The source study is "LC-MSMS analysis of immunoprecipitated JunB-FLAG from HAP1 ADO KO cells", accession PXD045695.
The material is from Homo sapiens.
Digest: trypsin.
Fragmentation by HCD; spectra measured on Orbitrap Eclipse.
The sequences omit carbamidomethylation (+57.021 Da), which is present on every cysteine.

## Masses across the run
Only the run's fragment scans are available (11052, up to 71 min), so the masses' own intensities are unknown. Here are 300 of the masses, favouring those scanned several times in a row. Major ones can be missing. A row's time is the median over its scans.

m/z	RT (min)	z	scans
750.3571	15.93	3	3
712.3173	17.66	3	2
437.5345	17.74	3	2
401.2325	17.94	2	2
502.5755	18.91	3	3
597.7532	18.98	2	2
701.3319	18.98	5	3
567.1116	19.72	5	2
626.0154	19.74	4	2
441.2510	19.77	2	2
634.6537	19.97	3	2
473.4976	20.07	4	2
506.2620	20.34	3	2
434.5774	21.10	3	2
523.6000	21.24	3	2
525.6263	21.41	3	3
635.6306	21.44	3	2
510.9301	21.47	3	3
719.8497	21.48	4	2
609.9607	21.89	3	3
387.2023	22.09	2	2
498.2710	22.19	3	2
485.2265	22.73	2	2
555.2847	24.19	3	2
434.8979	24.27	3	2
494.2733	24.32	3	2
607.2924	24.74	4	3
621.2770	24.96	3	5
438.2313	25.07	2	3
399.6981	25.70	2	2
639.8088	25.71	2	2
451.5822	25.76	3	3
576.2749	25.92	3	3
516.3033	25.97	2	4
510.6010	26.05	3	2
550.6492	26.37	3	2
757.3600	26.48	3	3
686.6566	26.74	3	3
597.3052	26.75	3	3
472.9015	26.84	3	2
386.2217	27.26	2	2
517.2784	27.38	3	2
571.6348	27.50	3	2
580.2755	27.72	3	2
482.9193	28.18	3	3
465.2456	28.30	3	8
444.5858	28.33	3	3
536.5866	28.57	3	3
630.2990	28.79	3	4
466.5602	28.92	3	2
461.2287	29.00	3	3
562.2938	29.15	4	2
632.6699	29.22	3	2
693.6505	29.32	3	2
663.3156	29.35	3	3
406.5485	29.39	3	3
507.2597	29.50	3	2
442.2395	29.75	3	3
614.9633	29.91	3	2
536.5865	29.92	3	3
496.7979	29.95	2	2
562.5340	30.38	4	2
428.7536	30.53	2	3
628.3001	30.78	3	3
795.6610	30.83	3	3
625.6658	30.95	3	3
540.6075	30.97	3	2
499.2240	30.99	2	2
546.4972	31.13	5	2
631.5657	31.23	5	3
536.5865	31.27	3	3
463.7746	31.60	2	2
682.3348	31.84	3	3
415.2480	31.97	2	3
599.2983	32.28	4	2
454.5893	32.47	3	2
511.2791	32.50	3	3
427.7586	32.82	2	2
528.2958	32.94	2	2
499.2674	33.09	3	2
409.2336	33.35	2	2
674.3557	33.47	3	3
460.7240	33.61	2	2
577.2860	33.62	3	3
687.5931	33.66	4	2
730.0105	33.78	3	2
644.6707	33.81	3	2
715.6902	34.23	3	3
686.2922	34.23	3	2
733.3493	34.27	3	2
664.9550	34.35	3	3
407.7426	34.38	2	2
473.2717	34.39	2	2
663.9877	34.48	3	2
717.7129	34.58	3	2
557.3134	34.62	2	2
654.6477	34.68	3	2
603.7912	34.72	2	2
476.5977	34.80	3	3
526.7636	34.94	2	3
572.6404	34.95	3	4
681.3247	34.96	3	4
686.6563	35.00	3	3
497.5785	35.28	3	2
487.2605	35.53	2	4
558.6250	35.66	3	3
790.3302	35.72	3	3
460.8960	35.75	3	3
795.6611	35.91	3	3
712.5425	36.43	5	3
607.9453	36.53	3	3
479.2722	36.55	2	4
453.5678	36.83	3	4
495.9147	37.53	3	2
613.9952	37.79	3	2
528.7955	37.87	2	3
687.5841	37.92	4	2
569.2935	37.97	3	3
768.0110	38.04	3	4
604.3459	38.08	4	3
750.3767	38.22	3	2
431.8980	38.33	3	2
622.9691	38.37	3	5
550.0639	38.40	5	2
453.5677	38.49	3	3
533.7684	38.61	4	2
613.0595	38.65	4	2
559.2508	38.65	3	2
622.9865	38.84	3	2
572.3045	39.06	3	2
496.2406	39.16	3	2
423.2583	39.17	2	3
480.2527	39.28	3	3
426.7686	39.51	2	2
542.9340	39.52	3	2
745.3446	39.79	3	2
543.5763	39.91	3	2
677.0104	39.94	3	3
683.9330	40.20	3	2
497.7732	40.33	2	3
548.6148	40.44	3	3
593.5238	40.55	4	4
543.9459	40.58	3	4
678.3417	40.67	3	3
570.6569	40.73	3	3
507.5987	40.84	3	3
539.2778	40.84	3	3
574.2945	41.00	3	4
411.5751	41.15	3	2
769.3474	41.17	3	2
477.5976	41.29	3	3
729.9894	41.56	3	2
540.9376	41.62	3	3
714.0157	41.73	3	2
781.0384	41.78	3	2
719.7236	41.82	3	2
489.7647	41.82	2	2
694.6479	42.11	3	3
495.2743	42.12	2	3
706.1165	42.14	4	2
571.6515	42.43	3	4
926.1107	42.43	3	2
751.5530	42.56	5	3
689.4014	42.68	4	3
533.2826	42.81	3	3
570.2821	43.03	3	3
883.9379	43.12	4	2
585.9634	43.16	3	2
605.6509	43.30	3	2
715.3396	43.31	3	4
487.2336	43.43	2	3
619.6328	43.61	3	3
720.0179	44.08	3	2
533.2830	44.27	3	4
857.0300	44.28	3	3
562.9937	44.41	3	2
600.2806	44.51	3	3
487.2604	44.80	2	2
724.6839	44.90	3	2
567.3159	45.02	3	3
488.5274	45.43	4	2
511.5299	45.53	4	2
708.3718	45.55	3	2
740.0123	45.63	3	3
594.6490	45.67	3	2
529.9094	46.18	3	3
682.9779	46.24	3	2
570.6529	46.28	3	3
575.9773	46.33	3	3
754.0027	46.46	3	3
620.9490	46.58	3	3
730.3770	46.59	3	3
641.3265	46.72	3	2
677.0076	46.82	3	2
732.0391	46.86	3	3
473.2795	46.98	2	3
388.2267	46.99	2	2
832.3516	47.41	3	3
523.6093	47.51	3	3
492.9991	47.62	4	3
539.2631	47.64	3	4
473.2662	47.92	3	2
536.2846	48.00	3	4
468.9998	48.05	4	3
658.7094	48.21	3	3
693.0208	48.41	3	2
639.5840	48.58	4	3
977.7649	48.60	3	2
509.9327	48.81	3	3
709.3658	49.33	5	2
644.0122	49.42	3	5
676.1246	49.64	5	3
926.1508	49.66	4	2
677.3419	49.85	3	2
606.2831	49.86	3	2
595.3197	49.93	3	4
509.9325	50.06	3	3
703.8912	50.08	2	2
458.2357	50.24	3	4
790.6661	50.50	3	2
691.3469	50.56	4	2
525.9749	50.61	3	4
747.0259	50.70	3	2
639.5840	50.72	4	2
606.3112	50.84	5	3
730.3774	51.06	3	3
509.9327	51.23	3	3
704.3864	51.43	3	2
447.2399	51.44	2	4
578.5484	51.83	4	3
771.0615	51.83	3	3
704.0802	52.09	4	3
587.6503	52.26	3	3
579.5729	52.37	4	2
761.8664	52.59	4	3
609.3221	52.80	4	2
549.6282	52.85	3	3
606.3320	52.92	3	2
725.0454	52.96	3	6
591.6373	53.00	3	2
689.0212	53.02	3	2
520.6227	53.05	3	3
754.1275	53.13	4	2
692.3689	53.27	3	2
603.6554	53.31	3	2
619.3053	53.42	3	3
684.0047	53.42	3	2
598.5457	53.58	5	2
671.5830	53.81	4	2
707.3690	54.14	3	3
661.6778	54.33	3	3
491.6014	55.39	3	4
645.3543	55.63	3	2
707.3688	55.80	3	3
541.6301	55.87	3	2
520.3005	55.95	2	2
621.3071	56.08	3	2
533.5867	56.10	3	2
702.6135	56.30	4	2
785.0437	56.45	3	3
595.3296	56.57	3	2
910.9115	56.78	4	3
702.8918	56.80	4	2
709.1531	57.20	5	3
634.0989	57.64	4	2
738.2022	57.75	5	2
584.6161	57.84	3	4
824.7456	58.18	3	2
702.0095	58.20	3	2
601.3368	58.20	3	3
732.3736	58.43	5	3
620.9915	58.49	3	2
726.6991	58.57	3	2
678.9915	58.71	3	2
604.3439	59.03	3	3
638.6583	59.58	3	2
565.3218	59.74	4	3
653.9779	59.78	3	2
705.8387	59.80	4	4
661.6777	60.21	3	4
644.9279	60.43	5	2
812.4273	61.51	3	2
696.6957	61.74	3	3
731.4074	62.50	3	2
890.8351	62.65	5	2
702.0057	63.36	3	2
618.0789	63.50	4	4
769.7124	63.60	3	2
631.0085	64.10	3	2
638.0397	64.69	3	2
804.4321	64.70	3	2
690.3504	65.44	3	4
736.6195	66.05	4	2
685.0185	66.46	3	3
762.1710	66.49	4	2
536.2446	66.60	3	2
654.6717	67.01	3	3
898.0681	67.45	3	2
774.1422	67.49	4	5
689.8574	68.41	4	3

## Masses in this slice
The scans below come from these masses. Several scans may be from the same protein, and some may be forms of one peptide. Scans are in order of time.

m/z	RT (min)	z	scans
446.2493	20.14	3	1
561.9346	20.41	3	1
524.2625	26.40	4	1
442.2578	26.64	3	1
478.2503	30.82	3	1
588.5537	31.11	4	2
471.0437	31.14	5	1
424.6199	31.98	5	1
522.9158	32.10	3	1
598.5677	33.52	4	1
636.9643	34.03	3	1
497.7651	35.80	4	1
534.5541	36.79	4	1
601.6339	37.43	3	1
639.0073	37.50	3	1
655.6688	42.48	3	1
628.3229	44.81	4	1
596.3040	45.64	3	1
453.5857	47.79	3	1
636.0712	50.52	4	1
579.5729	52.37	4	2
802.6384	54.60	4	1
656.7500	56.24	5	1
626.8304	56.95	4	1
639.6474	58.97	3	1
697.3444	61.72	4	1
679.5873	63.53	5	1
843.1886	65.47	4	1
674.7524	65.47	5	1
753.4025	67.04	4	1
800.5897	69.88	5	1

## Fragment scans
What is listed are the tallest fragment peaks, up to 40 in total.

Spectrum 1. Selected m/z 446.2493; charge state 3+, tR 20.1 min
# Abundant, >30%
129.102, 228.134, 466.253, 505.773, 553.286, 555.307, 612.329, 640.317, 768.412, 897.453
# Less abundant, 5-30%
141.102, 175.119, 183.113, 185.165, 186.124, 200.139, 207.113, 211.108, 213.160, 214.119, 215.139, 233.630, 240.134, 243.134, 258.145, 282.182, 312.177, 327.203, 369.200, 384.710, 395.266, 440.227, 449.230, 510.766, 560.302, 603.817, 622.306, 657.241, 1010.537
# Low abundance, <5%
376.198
What each peak is:
- 175.12: y1
- 312.18: y2
- 369.20: y3
- 466.25: y4
- 233.63: y4++
- 553.29: y5
- 640.32: y6
- 768.41: y7
- 384.71: y7++
- 897.45: y8
- 449.23: y8++
- 1010.54: y9
- 505.77: y9++
- 555.31: y10++
- 612.33: y11++
- 228.13: b2
- 327.20: b3
- 622.31: y6-H2O
- 376.20: y7-NH3++
- 440.23: y8-H2O++
- 603.82: y11-NH3++
- 211.11: b2-NH3
- 200.14: a2
- 185.17: int(VL-CO)
- 186.12: int(NV-CO)
- 213.16: int(VL)
- 214.12: int(NV)
- 215.14: int(LE-CO)
- 240.13: int(EK-H2O)
- 243.13: int(LE)
- 258.15: int(EK)
Rank 1: LNVLEKSSPGHR
ID confidence: 99%
Next best: none in contention
From: Elongation factor 1-delta (EEF1D, P29692)

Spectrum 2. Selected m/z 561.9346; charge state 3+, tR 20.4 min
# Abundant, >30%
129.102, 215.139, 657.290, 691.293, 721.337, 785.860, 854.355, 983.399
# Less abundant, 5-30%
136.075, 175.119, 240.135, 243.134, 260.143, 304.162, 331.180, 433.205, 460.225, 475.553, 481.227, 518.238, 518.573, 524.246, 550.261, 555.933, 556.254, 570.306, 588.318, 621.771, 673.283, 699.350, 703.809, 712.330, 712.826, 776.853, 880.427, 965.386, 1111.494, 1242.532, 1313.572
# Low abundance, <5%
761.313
What each peak is:
- 175.12: y1
- 304.16: y2
- 433.21: y3
- 691.29: y5
- 854.36: y6
- 983.40: y7
- 1111.49: y8
- 556.25: y8++
- 1242.53: y9
- 621.77: y9++
- 1313.57: y10
- 657.29: y10++
- 721.34: y11++
- 481.23: y11+++
- 785.86: y12++
- 243.13: b2
- 673.28: y5-H2O
- 965.39: y7-H2O
- 712.33: y11-H2O++
- 712.83: y11-NH3++
- 776.85: y12-H2O++
- 215.14: a2
- 555.93: parent-H2O+++
- 260.14: int(MK)
- 331.18: int(KAM)
- 460.23: int(EKAM)
- 136.08: immonium Y
Rank 1: IEKAMKEYEEEER
ID confidence: 99%
Next best: none in contention
From: Hsp90 co-chaperone Cdc37 (CDC37, Q16543)

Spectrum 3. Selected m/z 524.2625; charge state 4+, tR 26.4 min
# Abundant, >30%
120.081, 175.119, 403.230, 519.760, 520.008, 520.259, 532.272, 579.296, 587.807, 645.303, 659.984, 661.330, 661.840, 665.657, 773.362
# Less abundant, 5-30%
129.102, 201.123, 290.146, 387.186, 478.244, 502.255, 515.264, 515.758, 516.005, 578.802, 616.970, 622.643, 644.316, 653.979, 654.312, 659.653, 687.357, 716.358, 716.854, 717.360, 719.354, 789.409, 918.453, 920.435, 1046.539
What each peak is:
- 175.12: y1
- 290.15: y2
- 403.23: y3
- 532.27: y4
- 789.41: y6
- 918.45: y7
- 1046.54: y8
- 587.81: y9++
- 622.64: y14+++
- 665.66: y15+++
- 645.30: b5
- 773.36: b6
- 387.19: b6++
- 920.44: b7
- 717.36: b11++
- 515.26: y8-NH3++
- 578.80: y9-H2O++
- 579.30: y9-NH3++
- 716.36: y11-H2O++
- 716.85: y11-NH3++
- 644.32: b10-H2O++
- 201.12: a2
- 519.76: parent-H2O++++
- 520.01: parent-NH3++++
- 120.08: immonium F
- 520.26: parent-NH3++++ isotope
Rank 1: VERMEQFQKEKEELDR
ID confidence: 99%
Next best: none in contention
From: Hsp90 co-chaperone Cdc37 (CDC37, Q16543)

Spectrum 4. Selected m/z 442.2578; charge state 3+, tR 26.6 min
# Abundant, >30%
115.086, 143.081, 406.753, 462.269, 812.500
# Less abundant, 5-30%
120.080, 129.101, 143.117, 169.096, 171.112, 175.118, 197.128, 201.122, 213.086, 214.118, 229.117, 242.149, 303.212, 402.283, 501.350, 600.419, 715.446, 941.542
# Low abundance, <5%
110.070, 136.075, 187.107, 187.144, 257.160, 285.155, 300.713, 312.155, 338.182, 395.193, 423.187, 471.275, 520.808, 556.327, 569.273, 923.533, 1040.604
What each peak is:
- 175.12: y1
- 303.21: y2
- 402.28: y3
- 501.35: y4
- 600.42: y5
- 300.71: y5++
- 715.45: y6
- 812.50: y7
- 406.75: y7++
- 941.54: y8
- 471.28: y8++
- 1040.60: y9
- 520.81: y9++
- 556.33: y10++
- 143.08: b2
- 214.12: b3
- 285.16: b4
- 923.53: y8-H2O
- 462.27: y8-H2O++
- 115.09: a2
- 257.16: a4
- 143.12: int(AV-CO)
- 171.11: int(AV)
- 201.12: int(VE-CO)
- 213.09: int(PD)
- 229.12: int(VE)
- 242.15: int(AAV)
- 312.16: int(PDV)
Rank 1: AAAAVEPDVVVKR
ID confidence: 99%
Next best: none in contention
From: Selenoprotein S (SELENOS, Q9BQE4)

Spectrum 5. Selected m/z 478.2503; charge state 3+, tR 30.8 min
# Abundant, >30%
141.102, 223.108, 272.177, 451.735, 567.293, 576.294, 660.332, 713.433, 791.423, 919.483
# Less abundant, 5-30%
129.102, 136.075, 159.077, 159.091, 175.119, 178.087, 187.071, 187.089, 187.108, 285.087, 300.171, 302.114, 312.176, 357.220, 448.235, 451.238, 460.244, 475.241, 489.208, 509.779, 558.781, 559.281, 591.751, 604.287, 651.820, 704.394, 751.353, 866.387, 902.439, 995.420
What each peak is:
- 175.12: y1
- 448.24: y3
- 576.29: y4
- 704.39: y5
- 791.42: y6
- 919.48: y7
- 460.24: y7++
- 509.78: y8++
- 567.29: y9++
- 660.33: y10++
- 300.17: b2
- 451.24: y7-H2O++
- 451.74: y7-NH3++
- 558.78: y9-NH3++
- 651.82: y10-NH3++
- 272.18: a2
- 302.11: int(WD)
- 159.09: immonium W
- 559.28: y9-NH3++ isotope
Rank 1: LWDVQSKQCIR
ID confidence: 99%
Next best: none in contention
From: WD repeat-containing protein 18 (WDR18, Q9BV38)
Further peaks fit a co-eluting peptide: SYGEEDFEYHR (3+), giving y3 475.24, y4 604.29, y5 751.35, y6 866.39, y7 995.42

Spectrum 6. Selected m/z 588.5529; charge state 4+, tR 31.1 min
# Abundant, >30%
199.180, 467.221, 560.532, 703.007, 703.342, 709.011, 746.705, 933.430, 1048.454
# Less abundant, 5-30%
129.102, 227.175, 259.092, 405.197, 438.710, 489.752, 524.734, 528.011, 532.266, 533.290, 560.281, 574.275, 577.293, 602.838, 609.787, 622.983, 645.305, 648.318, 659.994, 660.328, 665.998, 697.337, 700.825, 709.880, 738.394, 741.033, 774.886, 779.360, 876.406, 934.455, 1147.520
What each peak is:
- 405.20: y3
- 533.29: y4
- 648.32: y5
- 779.36: y6
- 876.41: y7
- 438.71: y7++
- 933.43: y8
- 467.22: y8++
- 1048.45: y9
- 524.73: y9++
- 1147.52: y10
- 574.28: y10++
- 609.79: y11++
- 645.31: y12++
- 577.29: y16+++
- 622.98: y17+++
- 666.00: y18+++
- 709.01: y19+++
- 746.71: y20+++
- 560.28: y20++++
- 227.18: b2
- 602.84: b11++
- 709.88: b13++
- 738.39: b14++
- 259.09: y2-H2O
- 700.83: y13-NH3++
- 199.18: a2
- 560.53: y20++++ isotope
Rank 1: LLEEHAKLQAAVDGPMDKKEE
ID confidence: 99%
Next best: none in contention
From: B-cell receptor-associated protein 31 (BCAP31, P51572)

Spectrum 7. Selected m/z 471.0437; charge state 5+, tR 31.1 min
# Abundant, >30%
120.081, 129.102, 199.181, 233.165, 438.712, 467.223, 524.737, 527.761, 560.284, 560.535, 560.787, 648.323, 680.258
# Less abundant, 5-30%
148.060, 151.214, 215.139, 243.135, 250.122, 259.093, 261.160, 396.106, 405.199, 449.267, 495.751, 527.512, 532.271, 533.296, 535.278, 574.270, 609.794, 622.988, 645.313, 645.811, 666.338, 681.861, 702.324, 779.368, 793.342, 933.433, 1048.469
The same neutral mass as scan 6, in a different charge state and at about the same time. The peaks in common include scan 6's y8, y8++, y9, y9++, y10++, y11++, y12++ and y17+++.
What each peak is:
- 148.06: y1
- 405.20: y3
- 533.30: y4
- 648.32: y5
- 779.37: y6
- 438.71: y7++
- 933.43: y8
- 467.22: y8++
- 1048.47: y9
- 524.74: y9++
- 574.27: y10++
- 609.79: y11++
- 645.31: y12++
- 622.99: y17+++
- 259.09: y2-H2O
- 199.18: a2
- 645.81: y12++ isotope
Rank 1: LLEEHAKLQAAVDGPMDKKEE
ID confidence: 98%
Next best: none in contention
From: B-cell receptor-associated protein 31 (BCAP31, P51572)

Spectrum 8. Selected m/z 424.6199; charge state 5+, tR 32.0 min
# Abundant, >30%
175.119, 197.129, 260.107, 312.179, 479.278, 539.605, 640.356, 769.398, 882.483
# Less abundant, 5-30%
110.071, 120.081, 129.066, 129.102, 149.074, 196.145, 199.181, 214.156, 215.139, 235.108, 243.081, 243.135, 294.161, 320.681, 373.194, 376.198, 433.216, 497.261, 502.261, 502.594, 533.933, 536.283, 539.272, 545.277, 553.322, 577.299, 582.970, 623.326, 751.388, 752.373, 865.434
What each peak is:
- 175.12: y1
- 312.18: y2
- 553.32: y4
- 640.36: y5
- 320.68: y5++
- 769.40: y6
- 882.48: y7
- 502.26: y12+++
- 545.28: y13+++
- 582.97: y14+++
- 260.11: b2
- 373.19: b3
- 623.33: y5-NH3
- 751.39: y6-H2O
- 752.37: y6-NH3
- 376.20: y6-H2O++
- 497.26: y8-NH3++
- 865.43: y14-NH3++
- 243.08: b2-NH3
- 215.14: int(LE-CO)
- 243.14: int(LE)
- 110.07: immonium H
- 502.59: y12+++ isotope
Rank 1: MQILEDHNKQLESQLHR
ID confidence: 99%
Next best: none in contention
From: Utrophin (UTRN, P46939) (or a close relative)

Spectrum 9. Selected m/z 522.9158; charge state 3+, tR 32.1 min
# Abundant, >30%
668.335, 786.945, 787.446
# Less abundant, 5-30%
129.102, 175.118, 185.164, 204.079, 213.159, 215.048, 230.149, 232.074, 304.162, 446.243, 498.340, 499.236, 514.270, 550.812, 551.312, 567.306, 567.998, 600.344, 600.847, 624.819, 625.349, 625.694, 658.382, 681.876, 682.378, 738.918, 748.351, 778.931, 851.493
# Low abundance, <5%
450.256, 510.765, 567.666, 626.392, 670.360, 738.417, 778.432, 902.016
What each peak is:
- 175.12: y1
- 446.24: y7++
- 510.77: y8++
- 567.31: y9++
- 624.82: y10++
- 668.34: y11++
- 748.35: y12++
- 499.24: y12+++
- 232.07: b2
- 204.08: a2
Rank 1: ACSDLEFREVANR
ID confidence: 99%
Next best: none in contention
From: Testican-3 (SPOCK3, Q9BQ16)

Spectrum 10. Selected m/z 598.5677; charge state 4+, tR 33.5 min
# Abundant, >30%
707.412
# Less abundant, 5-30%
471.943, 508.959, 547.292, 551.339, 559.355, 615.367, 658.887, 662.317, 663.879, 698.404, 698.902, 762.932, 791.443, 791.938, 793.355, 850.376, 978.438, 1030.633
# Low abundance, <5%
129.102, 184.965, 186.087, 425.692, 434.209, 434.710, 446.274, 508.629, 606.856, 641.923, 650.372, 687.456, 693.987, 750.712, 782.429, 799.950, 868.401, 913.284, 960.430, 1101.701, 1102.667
What each peak is:
- 446.27: y4
- 559.36: y5
- 687.46: y6
- 1030.63: y9
- 551.34: y10++
- 615.37: y11++
- 658.89: y12++
- 707.41: y13++
- 471.94: y13+++
- 799.95: y15++
- 434.21: b4
- 547.29: b5
- 662.32: b6
- 793.36: b7
- 850.38: b8
- 425.69: b8++
- 978.44: b9
- 606.86: y11-NH3++
- 650.37: y12-NH3++
- 698.40: y13-H2O++
- 698.90: y13-NH3++
- 762.93: y14-NH3++
- 791.44: y15-NH3++
- 960.43: b9-H2O
- 186.09: int(GQ)
- 791.94: y15-NH3++ isotope
Rank 1: KSMSLDMGQPSQANTKKLLGTR
ID confidence: 99%
Next best: none in contention
From: Neurofibromin (NF1, P21359)

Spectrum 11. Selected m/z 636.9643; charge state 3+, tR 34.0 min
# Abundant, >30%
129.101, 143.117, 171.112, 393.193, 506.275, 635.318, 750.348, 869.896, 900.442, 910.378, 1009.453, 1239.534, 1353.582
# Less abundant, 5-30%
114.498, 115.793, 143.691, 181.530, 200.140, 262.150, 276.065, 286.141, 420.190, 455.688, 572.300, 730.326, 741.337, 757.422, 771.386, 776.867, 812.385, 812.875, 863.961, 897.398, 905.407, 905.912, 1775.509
What each peak is:
- 262.15: y2
- 393.19: y3
- 506.28: y4
- 635.32: y5
- 750.35: y6
- 910.38: y7
- 455.69: y7++
- 1009.45: y8
- 1239.53: y10
- 1353.58: y11
- 741.34: y12++
- 776.87: y13++
- 812.39: y14++
- 869.90: y15++
- 905.41: y16++
- 171.11: b2
- 286.14: b3
- 771.39: b8
- 900.44: b9
- 143.12: a2
- 200.14: int(AK)
- 276.07: int(CD)
- 905.91: y16++ isotope
Rank 1: VADAAKNTEVCDELMSR
ID confidence: 99%
Next best: none in contention
From: 5-aminolevulinate synthase, non-specific, mitochondrial (ALAS1, P13196)

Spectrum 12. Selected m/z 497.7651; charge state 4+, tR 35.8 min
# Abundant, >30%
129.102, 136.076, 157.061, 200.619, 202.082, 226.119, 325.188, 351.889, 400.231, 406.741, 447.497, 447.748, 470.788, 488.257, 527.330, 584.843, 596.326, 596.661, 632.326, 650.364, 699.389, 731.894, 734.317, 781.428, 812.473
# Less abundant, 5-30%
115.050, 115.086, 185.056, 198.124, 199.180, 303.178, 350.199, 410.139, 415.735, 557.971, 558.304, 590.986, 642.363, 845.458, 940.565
What each peak is:
- 303.18: y3
- 400.23: y4
- 200.62: y4++
- 642.36: y6
- 699.39: y7
- 350.20: y7++
- 812.47: y8
- 406.74: y8++
- 940.57: y9
- 470.79: y9++
- 527.33: y10++
- 351.89: y10+++
- 584.84: y11++
- 650.36: y12++
- 731.89: y13++
- 781.43: y14++
- 845.46: y15++
- 596.33: y16+++
- 447.50: y16++++
- 202.08: b2
- 185.06: b2-NH3
- 198.12: int(PQ-CO)
- 226.12: int(PQ)
- 325.19: int(PQV)
- 410.14: int(YMD)
- 488.26: int(MDIK)
- 734.32: int(PQVYMD)
- 136.08: immonium Y
- 447.75: y16++++ isotope
- 596.66: y16+++ isotope
Rank 1: SNPQVYMDIKIGNKPAGR
ID confidence: 99%
Next best: none in contention
From: Peptidyl-prolyl cis-trans isomerase E (PPIE, Q9UNP9)

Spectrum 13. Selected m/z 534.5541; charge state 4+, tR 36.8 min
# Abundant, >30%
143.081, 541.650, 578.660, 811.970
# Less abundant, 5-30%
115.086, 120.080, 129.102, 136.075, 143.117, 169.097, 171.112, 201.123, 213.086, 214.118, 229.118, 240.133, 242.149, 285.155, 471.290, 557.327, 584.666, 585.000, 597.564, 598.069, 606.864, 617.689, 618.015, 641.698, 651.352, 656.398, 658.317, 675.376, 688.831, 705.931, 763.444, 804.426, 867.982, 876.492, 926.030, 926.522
Compared with scan 4, the neutral mass is about 810.44 Da heavier. Recurring here: scan 4's b2, b3 and b4. Moved by the same mass, divided by the ion's charge: scan 4's y5++ to 705.93 (y13++ here), y7++ to 811.97 (y15++ here), y8++ to 876.49 (y16++ here), y9++ to 926.03 (y17++ here).
What each peak is:
- 557.33: y10++
- 606.86: y11++
- 656.40: y12++
- 705.93: y13++
- 763.44: y14++
- 811.97: y15++
- 541.65: y15+++
- 876.49: y16++
- 584.67: y16+++
- 926.03: y17++
- 617.69: y17+++
- 143.08: b2
- 214.12: b3
- 285.16: b4
- 867.98: y16-NH3++
- 115.09: a2
- 143.12: int(AV-CO)
- 171.11: int(AV)
- 201.12: int(VE-CO)
- 213.09: int(PD)
- 229.12: int(VE)
- 242.15: int(AAV)
- 585.00: y16+++ isotope
Rank 1: AAAAVEPDVVVKRQEALAAAR
ID confidence: 99%
Next best: none in contention
From: Selenoprotein S (SELENOS, Q9BQE4)

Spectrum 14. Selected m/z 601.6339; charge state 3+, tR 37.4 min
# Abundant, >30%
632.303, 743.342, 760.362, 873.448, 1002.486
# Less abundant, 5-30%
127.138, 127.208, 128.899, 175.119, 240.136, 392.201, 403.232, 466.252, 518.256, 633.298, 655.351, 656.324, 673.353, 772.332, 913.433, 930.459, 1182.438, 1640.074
What each peak is:
- 175.12: y1
- 403.23: y3
- 518.26: y4
- 632.30: y5
- 760.36: y6
- 873.45: y7
- 1002.49: y8
- 673.35: b6
- 930.46: b8
- 743.34: y6-NH3
- 240.14: b2-NH3
- 655.35: b6-H2O
- 656.32: b6-NH3
- 392.20: b7-H2O++
- 913.43: b8-NH3
Rank 1: QKTSEVQELQNDLDR
ID confidence: 99%
Next best: none in contention
From: Epidermal growth factor receptor substrate 15-like 1 (EPS15L1, Q9UBC2)

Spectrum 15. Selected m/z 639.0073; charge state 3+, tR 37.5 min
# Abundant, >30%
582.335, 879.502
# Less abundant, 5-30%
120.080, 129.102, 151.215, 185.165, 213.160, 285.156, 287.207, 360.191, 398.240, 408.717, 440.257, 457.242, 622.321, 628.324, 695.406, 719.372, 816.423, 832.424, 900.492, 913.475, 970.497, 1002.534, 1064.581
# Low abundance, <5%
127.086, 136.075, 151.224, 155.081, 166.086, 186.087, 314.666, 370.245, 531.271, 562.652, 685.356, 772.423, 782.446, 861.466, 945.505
What each peak is:
- 622.32: y6
- 719.37: y7
- 360.19: y7++
- 816.42: y8
- 408.72: y8++
- 913.48: y9
- 457.24: y9++
- 970.50: y10
- 685.36: b8
- 832.42: b9
- 945.51: b10
- 1002.53: b11
- 186.09: int(AGG)
- 120.08: immonium F
Rank 1: AATKQAGGFLGPPPPSGKFS
ID confidence: 90%
Next best: none in contention
From: Calcium load-activated calcium channel (TMCO1, Q9UM00)

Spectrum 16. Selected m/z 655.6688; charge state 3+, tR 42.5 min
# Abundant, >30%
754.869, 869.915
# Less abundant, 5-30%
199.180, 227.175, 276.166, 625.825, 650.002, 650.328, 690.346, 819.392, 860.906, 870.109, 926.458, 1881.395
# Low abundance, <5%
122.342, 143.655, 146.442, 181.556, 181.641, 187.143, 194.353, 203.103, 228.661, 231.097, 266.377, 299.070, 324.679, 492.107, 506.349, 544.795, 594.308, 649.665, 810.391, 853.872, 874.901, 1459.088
What each peak is:
- 276.17: y2
- 690.35: y6
- 625.83: y10++
- 754.87: y12++
- 819.39: y13++
- 869.92: y14++
- 926.46: y15++
- 227.18: b2
- 810.39: y13-H2O++
- 860.91: y14-H2O++
- 199.18: a2
- 649.67: parent-H2O+++
- 203.10: int(TE-CO)
- 231.10: int(TE)
Rank 1: LLTEEEYRIQGEVETR
ID confidence: 90%
Next best: none in contention
From: Nuclear envelope integral membrane protein 1 (NEMP1, O14524)

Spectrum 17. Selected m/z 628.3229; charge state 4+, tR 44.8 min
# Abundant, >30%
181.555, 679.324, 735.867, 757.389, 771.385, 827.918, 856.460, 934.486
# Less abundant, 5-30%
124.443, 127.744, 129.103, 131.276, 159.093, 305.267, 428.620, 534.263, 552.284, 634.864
What each peak is:
- 534.26: y5
- 679.32: y12++
- 735.87: y13++
- 771.39: y14++
- 827.92: y15++
- 552.28: y15+++
- 934.49: y18++
- 757.39: b9
- 856.46: b10
Rank 1: DKGSAALGGVLALAERSNHEGSSQR
ID confidence: 90%
Next best: none in contention
From: Mitotic-spindle organizing protein 2A (MZT2A, Q6P582)

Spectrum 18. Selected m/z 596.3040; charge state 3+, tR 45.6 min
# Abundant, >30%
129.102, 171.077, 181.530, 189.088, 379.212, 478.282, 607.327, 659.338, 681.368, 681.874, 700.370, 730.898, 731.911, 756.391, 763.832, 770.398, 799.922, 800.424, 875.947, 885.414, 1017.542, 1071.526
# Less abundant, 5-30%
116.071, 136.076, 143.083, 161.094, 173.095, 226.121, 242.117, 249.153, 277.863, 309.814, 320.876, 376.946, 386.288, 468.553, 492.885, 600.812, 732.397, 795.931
What each peak is:
- 379.21: y3
- 478.28: y4
- 607.33: y5
- 770.40: y6
- 885.41: y7
- 1071.53: y9
- 700.37: y12++
- 799.92: y14++
- 189.09: b2
- 1017.54: b10
- 171.08: b2-H2O
- 242.12: b3-H2O
- 161.09: a2
- 173.10: int(TA)
- 136.08: immonium Y
- 800.42: y14++ isotope
Rank 1: STAQSLKSVDYEVFGR
ID confidence: 99%
Next best: none in contention
From: Acylphosphatase-2 (ACYP2, P14621)

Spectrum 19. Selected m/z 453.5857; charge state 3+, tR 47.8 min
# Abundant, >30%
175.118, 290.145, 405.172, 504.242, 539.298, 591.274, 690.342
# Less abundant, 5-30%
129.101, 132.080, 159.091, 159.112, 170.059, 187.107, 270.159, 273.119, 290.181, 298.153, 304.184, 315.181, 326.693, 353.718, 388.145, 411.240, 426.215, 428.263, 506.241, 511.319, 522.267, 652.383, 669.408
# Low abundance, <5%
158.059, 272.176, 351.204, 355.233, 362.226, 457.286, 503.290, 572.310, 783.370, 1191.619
What each peak is:
- 175.12: y1
- 290.15: y2
- 405.17: y3
- 504.24: y4
- 591.27: y5
- 690.34: y6
- 315.18: b2
- 428.26: b3
- 669.41: b5
- 273.12: y2-NH3
- 388.15: y3-NH3
- 298.15: b2-NH3
- 411.24: b3-NH3
- 652.38: b5-NH3
- 326.69: b5-NH3++
- 159.11: int(VS-CO)
- 187.11: int(VS)
- 355.23: int(LLQ)
- 159.09: immonium W
Rank 1: WKLLQVSVDDR
ID confidence: 99%
Next best: none in contention
From: Utrophin (UTRN, P46939)

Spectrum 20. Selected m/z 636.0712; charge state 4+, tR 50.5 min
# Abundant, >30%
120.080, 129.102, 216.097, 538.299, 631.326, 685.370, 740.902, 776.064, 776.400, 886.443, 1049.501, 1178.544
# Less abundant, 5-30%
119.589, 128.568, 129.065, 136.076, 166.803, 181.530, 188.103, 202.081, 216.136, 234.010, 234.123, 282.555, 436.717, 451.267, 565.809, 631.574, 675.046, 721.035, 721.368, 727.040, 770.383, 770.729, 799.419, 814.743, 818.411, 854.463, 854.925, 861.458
What each peak is:
- 451.27: y3
- 538.30: y4
- 685.37: y5
- 799.42: y6
- 886.44: y7
- 1049.50: y8
- 1178.54: y9
- 727.04: y18+++
- 776.06: y19+++
- 216.10: b2
- 188.10: a2
- 631.57: parent-H2O++++
- 202.08: int(SN)
- 216.14: int(SK)
- 120.08: immonium F
- 136.08: immonium Y
- 776.40: y19+++ isotope
Rank 1: TNFSNEKTISKLEYSNFSIRY
ID confidence: 90%
Next best: none in contention
From: Acylphosphatase-2 (ACYP2, P14621)

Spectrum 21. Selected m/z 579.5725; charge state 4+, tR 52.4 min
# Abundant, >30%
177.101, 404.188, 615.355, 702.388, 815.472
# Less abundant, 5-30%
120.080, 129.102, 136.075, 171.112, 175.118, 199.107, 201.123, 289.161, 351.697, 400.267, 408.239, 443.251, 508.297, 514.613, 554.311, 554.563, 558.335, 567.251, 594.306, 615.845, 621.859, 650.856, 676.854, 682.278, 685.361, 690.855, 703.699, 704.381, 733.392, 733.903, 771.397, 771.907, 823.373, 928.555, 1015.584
What each peak is:
- 175.12: y1
- 400.27: y3
- 558.34: y5
- 615.36: y6
- 702.39: y7
- 351.70: y7++
- 815.47: y8
- 408.24: y8++
- 928.56: y9
- 1015.58: y10
- 508.30: y10++
- 621.86: y12++
- 554.31: y22++++
- 199.11: b2
- 594.31: b12++
- 685.36: y7-NH3
- 171.11: a2
- 201.12: int(LS)
- 120.08: immonium F
- 554.56: y22++++ isotope
Rank 1: TPVGKFLGDSANLSILSGGTPKR
ID confidence: 99%
Next best: none in contention
From: M-phase inducer phosphatase 3 (CDC25C, P30307)
Further peaks fit a co-eluting peptide: GFPTIKIFQKGESPVDYDGGR (4+), giving y3 289.16, y4 404.19, y5 567.25, y6 682.28

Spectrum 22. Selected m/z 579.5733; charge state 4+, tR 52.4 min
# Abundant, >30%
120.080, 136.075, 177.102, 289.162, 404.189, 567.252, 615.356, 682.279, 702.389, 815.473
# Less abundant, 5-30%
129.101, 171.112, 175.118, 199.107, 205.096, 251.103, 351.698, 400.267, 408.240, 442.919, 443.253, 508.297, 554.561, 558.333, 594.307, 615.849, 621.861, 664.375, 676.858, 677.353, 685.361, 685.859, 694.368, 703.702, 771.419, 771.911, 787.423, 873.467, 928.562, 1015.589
Same precursor as scan 21 and at about the same time. Recurring here: that scan's y7, y7++, y8, y8++, y9, y10, y10++ and y12++.
What each peak is:
- 175.12: y1
- 400.27: y3
- 558.33: y5
- 615.36: y6
- 702.39: y7
- 351.70: y7++
- 815.47: y8
- 408.24: y8++
- 928.56: y9
- 1015.59: y10
- 508.30: y10++
- 621.86: y12++
- 199.11: b2
- 594.31: b12++
- 694.37: b14++
- 685.36: y7-NH3
- 171.11: a2
- 120.08: immonium F
Rank 1: TPVGKFLGDSANLSILSGGTPKR
ID confidence: 99%
Next best: none in contention
From: M-phase inducer phosphatase 3 (CDC25C, P30307)
Further peaks fit a co-eluting peptide: GFPTIKIFQKGESPVDYDGGR (4+), giving b2 205.10, y3 289.16, y4 404.19, y5 567.25, y6 682.28

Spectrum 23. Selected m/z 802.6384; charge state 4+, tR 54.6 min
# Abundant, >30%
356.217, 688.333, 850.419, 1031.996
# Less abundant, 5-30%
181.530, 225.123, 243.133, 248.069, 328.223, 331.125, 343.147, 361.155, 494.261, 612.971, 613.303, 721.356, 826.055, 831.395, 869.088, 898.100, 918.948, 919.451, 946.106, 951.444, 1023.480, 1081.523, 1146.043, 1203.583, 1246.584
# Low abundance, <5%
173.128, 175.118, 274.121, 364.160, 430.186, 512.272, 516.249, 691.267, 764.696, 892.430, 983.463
What each peak is:
- 175.12: y1
- 850.42: y14++
- 918.95: y15++
- 612.97: y15+++
- 983.46: y16++
- 1032.00: y17++
- 688.33: y17+++
- 1081.52: y18++
- 721.36: y18+++
- 1146.04: y19++
- 1246.58: y21++
- 831.40: y21+++
- 869.09: y22+++
- 898.10: y23+++
- 951.44: y24+++
- 243.13: b2
- 356.22: b3
- 516.25: b4
- 1023.48: y17-NH3++
- 225.12: b2-H2O
- 328.22: a3
- 248.07: int(CS)
- 274.12: int(IC)
- 331.13: int(SNE)
- 361.16: int(ICS)
- 364.16: int(PEH)
- 613.30: y15+++ isotope
- 919.45: y15++ isotope
Rank 1: [+42.0106]-SLICSISNEVPEHPCVSPVSNHVYERR
ID confidence: 90%
Next best: none in contention
From: Pre-mRNA-processing factor 19 (PRPF19, Q9UMS4)

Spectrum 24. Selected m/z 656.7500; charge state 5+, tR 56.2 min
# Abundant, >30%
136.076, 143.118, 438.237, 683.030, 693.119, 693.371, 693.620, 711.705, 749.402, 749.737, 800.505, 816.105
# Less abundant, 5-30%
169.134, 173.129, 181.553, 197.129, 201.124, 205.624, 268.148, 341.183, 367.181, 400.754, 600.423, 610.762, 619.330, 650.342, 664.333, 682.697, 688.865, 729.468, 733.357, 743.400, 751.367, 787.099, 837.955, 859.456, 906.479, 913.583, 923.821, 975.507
What each peak is:
- 600.42: y5
- 729.47: y6
- 800.51: y7
- 400.75: y7++
- 913.58: y8
- 837.96: y15++
- 906.48: y16++
- 650.34: y17+++
- 682.70: y18+++
- 711.71: y19+++
- 749.40: y20+++
- 787.10: y21+++
- 816.11: y22+++
- 923.82: y25+++
- 143.12: a2
- 341.18: int(PVGS)
- 438.24: int(PVGSP)
- 683.03: y18+++ isotope
- 749.74: y20+++ isotope
Rank 1: GLPVGSPPESIISPHHTSEDSELIAEAKLLR
ID confidence: 90%
Next best: none in contention
From: Utrophin (UTRN, P46939)

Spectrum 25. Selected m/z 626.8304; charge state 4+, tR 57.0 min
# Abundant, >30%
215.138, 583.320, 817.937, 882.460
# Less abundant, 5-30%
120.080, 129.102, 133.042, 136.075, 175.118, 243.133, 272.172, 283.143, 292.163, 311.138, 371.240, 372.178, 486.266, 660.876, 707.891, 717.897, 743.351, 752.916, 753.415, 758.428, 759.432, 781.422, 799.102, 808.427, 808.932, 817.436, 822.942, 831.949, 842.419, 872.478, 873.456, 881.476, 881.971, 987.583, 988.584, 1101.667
What each peak is:
- 175.12: y1
- 272.17: y2
- 371.24: y3
- 486.27: y4
- 583.32: y5
- 292.16: y5++
- 743.35: y6
- 372.18: y6++
- 842.42: y7
- 707.89: b12++
- 781.42: b13++
- 831.95: b14++
- 881.48: b15++
- 822.94: b14-H2O++
- 872.48: b15-H2O++
- 120.08: immonium F
- 133.04: immonium C(cam)
- 881.97: b15++ isotope
Rank 1: KMLNLLLERDTSFTVCPDVPR
ID confidence: 90%
Next best: none in contention
From: M-phase inducer phosphatase 3 (CDC25C, P30307)

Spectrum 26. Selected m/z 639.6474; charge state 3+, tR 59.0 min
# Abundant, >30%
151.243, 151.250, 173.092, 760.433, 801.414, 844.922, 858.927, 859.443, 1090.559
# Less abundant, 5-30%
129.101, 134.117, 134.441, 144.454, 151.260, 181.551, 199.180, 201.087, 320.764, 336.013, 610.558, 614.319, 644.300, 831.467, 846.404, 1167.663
What each peak is:
- 760.43: y7
- 831.47: y8
- 1090.56: y10
- 614.32: y11++
- 801.41: y15++
- 858.93: y16++
- 201.09: b2
- 173.09: a2
Rank 1: AEDGGIFHCVASNIASIR
ID confidence: 90%
Next best: none in contention
From: Immunoglobulin superfamily DCC subclass member 3 (IGDCC3, Q8IVU1)

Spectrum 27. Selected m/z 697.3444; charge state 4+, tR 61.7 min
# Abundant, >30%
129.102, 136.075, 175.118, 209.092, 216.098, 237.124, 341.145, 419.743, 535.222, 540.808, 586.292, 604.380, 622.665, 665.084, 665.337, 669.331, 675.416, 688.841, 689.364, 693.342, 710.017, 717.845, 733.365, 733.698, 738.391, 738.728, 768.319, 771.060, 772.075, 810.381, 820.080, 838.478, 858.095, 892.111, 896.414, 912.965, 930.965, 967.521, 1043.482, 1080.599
What each peak is:
- 175.12: y1
- 768.32: y6
- 896.41: y7
- 1043.48: y8
- 586.29: y9++
- 810.38: y12++
- 930.97: y14++
- 733.37: y17+++
- 771.06: y18+++
- 820.08: y19+++
- 858.10: y20+++
- 136.08: immonium Y
- 733.70: y17+++ isotope
Rank 1: [+42.0106]-ATNFLAHEKIWFDKFKYDDAER
ID confidence: 70%
Next best: ATNFLAHEK[+42.0106]IWFDKFKYDDAER (30%)
From: Elongation factor 1-delta (EEF1D, P29692)
Further peaks fit a co-eluting peptide: EPDQTFSLNRDLTGELEYATKISR (4+), giving y5 604.38, y6 675.42, y7 838.48, y8 967.52

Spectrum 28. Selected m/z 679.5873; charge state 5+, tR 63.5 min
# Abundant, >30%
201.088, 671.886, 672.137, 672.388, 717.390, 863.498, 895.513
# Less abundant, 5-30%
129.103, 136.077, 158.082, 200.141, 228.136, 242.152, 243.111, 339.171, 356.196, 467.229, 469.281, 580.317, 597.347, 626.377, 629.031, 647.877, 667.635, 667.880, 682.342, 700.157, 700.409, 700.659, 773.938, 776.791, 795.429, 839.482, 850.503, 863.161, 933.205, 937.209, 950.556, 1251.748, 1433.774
What each peak is:
- 682.34: y6
- 795.43: y7
- 1433.77: y13
- 717.39: y13++
- 773.94: y14++
- 776.79: y23+++
- 839.48: y25+++
- 863.16: y26+++
- 895.51: y27+++
- 933.21: y28+++
- 242.15: b3
- 597.35: b6
- 467.23: b5-NH3
- 580.32: b6-NH3
- 228.14: int(AVG)
- 356.20: int(LQN)
- 469.28: int(LQNI)
- 863.50: y26+++ isotope
Rank 1: GALQNIIPASTGAAKAVGKVIPELNGKLTGMAFR
ID confidence: 90%
Next best: none in contention
From: Glyceraldehyde-3-phosphate dehydrogenase (GAPDH, P04406)

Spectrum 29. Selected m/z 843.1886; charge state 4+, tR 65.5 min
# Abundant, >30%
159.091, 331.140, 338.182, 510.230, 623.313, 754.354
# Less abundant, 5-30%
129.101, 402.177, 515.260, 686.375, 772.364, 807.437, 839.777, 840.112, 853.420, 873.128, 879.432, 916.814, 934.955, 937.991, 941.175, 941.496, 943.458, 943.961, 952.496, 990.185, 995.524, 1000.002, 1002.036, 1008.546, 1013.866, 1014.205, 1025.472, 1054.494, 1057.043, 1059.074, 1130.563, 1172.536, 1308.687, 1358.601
What each peak is:
- 338.18: y2
- 510.23: y4
- 623.31: y5
- 754.35: y6
- 853.42: y7
- 1025.47: y9
- 1172.54: y10
- 1358.60: y12
- 772.36: y14++
- 879.43: y16++
- 943.46: y17++
- 1000.00: y18++
- 952.50: y25+++
- 990.19: y26+++
- 1013.87: y27+++
- 331.14: b3
- 402.18: b4
- 515.26: b5
- 1130.56: b10
- 686.38: b12++
- 839.78: b23+++
- 1308.69: b24++
- 159.09: immonium W
- 840.11: b23+++ isotope
- 943.96: y17++ isotope
- 1014.21: y27+++ isotope
Rank 1: SGWALNMKELKLLQTIGKGEFGDVMLGDYR
ID confidence: 99%
Next best: none in contention
From: Tyrosine-protein kinase CSK (CSK, P41240)

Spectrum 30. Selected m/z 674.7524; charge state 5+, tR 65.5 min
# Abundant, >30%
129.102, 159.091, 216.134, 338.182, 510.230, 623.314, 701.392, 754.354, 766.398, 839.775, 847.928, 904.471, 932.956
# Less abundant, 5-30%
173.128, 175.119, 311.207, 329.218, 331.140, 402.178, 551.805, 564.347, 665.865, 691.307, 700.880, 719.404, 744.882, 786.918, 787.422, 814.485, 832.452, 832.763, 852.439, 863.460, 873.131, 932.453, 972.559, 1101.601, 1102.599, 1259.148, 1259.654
Same neutral mass as scan 29, at another charge and at about the same time. The peaks in common include that scan's b3, b4, b23+++, y2, y4, y5 and y6.
What each peak is:
- 175.12: y1
- 338.18: y2
- 510.23: y4
- 623.31: y5
- 754.35: y6
- 331.14: b3
- 402.18: b4
- 839.78: b23+++
- 159.09: immonium W
Rank 1: SGWALNMKELKLLQTIGKGEFGDVMLGDYR
ID confidence: 90%
Next best: none in contention
From: Tyrosine-protein kinase CSK (CSK, P41240)
Further peaks fit a co-eluting peptide: SKIYMADLESALHYILR (3+), giving b2 216.13, b3 329.22, y4 564.35, y8 972.56, y9 1101.60

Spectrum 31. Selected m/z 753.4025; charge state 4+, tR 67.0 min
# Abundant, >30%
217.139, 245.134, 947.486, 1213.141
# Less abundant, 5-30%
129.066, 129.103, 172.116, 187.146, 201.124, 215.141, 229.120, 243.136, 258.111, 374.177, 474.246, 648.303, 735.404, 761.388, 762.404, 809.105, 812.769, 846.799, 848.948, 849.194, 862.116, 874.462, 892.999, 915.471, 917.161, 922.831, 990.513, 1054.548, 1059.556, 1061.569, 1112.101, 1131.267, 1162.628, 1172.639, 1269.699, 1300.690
What each peak is:
- 648.30: y5
- 761.39: y6
- 874.46: y7
- 1059.56: y9
- 1172.64: y10
- 1300.69: y11
- 1061.57: y18++
- 1112.10: y19++
- 1162.63: y20++
- 1213.14: y21++
- 809.11: y21+++
- 1269.70: y22++
- 846.80: y22+++
- 922.83: y24+++
- 245.13: b2
- 374.18: b3
- 917.16: b24+++
- 217.14: a2
- 187.15: int(LT-CO)
- 201.12: int(EV-CO)
- 215.14: int(LT)
- 229.12: int(EV)
- 243.14: int(IE)
- 258.11: int(EQ)
Rank 1: MIEVLTTTDSQKLLHQLNALLEQESR
ID confidence: 99%
Next best: none in contention
From: Cyclin-G1 (CCNG1, P51959)

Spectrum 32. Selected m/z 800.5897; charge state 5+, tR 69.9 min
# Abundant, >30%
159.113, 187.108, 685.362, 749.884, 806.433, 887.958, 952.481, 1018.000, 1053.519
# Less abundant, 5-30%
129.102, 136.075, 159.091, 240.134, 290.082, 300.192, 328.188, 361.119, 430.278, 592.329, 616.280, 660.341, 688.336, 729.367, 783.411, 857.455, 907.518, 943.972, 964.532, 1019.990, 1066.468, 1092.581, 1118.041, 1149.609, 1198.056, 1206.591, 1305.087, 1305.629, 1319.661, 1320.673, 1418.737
What each peak is:
- 430.28: y4
- 685.36: y12++
- 749.88: y13++
- 806.43: y14++
- 887.96: y15++
- 952.48: y16++
- 1018.00: y17++
- 1053.52: y18++
- 1118.04: y19++
- 1198.06: y20++
- 187.11: b2
- 300.19: b3
- 943.97: y16-NH3++
- 159.11: a2
- 290.08: int(CE)
- 328.19: int(LDV)
- 361.12: int(CEA)
- 136.08: immonium Y
Rank 1: SVLGGDCLLKFSLDVCEAMEYLEGNNFVHRDLAAR
ID confidence: 90%
Next best: none in contention
From: Tyrosine-protein kinase CSK (CSK, P41240)

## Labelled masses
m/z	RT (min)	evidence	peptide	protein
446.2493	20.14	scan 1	LNVLEKSSPGHR	EEF1D
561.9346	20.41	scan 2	IEKAMKEYEEEER	CDC37
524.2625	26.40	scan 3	VERMEQFQKEKEELDR	CDC37
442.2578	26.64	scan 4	AAAAVEPDVVVKR	SELENOS
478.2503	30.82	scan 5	LWDVQSKQCIR	WDR18
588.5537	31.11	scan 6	LLEEHAKLQAAVDGPMDKKEE	BCAP31
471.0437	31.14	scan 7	LLEEHAKLQAAVDGPMDKKEE	BCAP31
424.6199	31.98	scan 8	MQILEDHNKQLESQLHR	UTRN (or a close relative)
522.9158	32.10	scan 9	ACSDLEFREVANR	SPOCK3
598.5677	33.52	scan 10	KSMSLDMGQPSQANTKKLLGTR	NF1
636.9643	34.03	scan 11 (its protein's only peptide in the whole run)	VADAAKNTEVCDELMSR	ALAS1 (rests on one peptide)
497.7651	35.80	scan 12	SNPQVYMDIKIGNKPAGR	PPIE
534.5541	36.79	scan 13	AAAAVEPDVVVKRQEALAAAR	SELENOS
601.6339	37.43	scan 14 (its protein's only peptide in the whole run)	QKTSEVQELQNDLDR	EPS15L1 (rests on one peptide)
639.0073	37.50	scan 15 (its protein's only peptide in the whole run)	AATKQAGGFLGPPPPSGKFS	TMCO1 (rests on one peptide)
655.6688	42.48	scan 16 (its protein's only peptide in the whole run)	LLTEEEYRIQGEVETR	NEMP1 (rests on one peptide)
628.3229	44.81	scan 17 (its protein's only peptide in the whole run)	DKGSAALGGVLALAERSNHEGSSQR	MZT2A (rests on one peptide)
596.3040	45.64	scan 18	STAQSLKSVDYEVFGR	ACYP2
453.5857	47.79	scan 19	WKLLQVSVDDR	UTRN
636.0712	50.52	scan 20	TNFSNEKTISKLEYSNFSIRY	ACYP2
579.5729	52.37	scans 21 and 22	TPVGKFLGDSANLSILSGGTPKR	CDC25C
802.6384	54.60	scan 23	[+42.0106]-SLICSISNEVPEHPCVSPVSNHVYERR	PRPF19
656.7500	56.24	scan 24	GLPVGSPPESIISPHHTSEDSELIAEAKLLR	UTRN
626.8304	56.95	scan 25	KMLNLLLERDTSFTVCPDVPR	CDC25C
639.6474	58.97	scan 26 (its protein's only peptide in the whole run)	AEDGGIFHCVASNIASIR	IGDCC3 (rests on one peptide)
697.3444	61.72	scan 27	[+42.0106]-ATNFLAHEKIWFDKFKYDDAER (site uncertain)	EEF1D
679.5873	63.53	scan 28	GALQNIIPASTGAAKAVGKVIPELNGKLTGMAFR	GAPDH
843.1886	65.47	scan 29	SGWALNMKELKLLQTIGKGEFGDVMLGDYR	CSK
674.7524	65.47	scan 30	SGWALNMKELKLLQTIGKGEFGDVMLGDYR	CSK
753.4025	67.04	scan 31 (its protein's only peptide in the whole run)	MIEVLTTTDSQKLLHQLNALLEQESR	CCNG1 (rests on one peptide)
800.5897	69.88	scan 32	SVLGGDCLLKFSLDVCEAMEYLEGNNFVHRDLAAR	CSK

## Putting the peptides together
- Scans 1 and 27: 2 peptides of Elongation factor 1-delta (EEF1D, P29692). These scans cover residues 2-23 and 112-123 of its 281 residues.
- Scans 2 and 3: 2 peptides of Hsp90 co-chaperone Cdc37 (CDC37, Q16543). These scans cover residues 37-52 and 271-283 of its 378 residues.
- Scans 4 and 13: 2 peptides of Selenoprotein S (SELENOS, Q9BQE4). These scans cover residues 66-86 of its 189 residues.
- Scans 8, 19 and 24: 3 peptides of Utrophin (UTRN, P46939). These scans cover residues 2781-2791, 3292-3322 and 3332-3348 of its 3433 residues. 1 of the peptides could also come from a close relative.
- Scans 18 and 20: 2 peptides of Acylphosphatase-2 (ACYP2, P14621). These scans cover residues 2-17 and 79-99 of its 99 residues.
- Scans 21, 22 and 25: 2 peptides of M-phase inducer phosphatase 3 (CDC25C, P30307). These scans cover residues 27-70 of its 473 residues.
- Scans 29, 30 and 32: 2 peptides of Tyrosine-protein kinase CSK (CSK, P41240). These scans cover residues 186-215 and 284-318 of its 450 residues.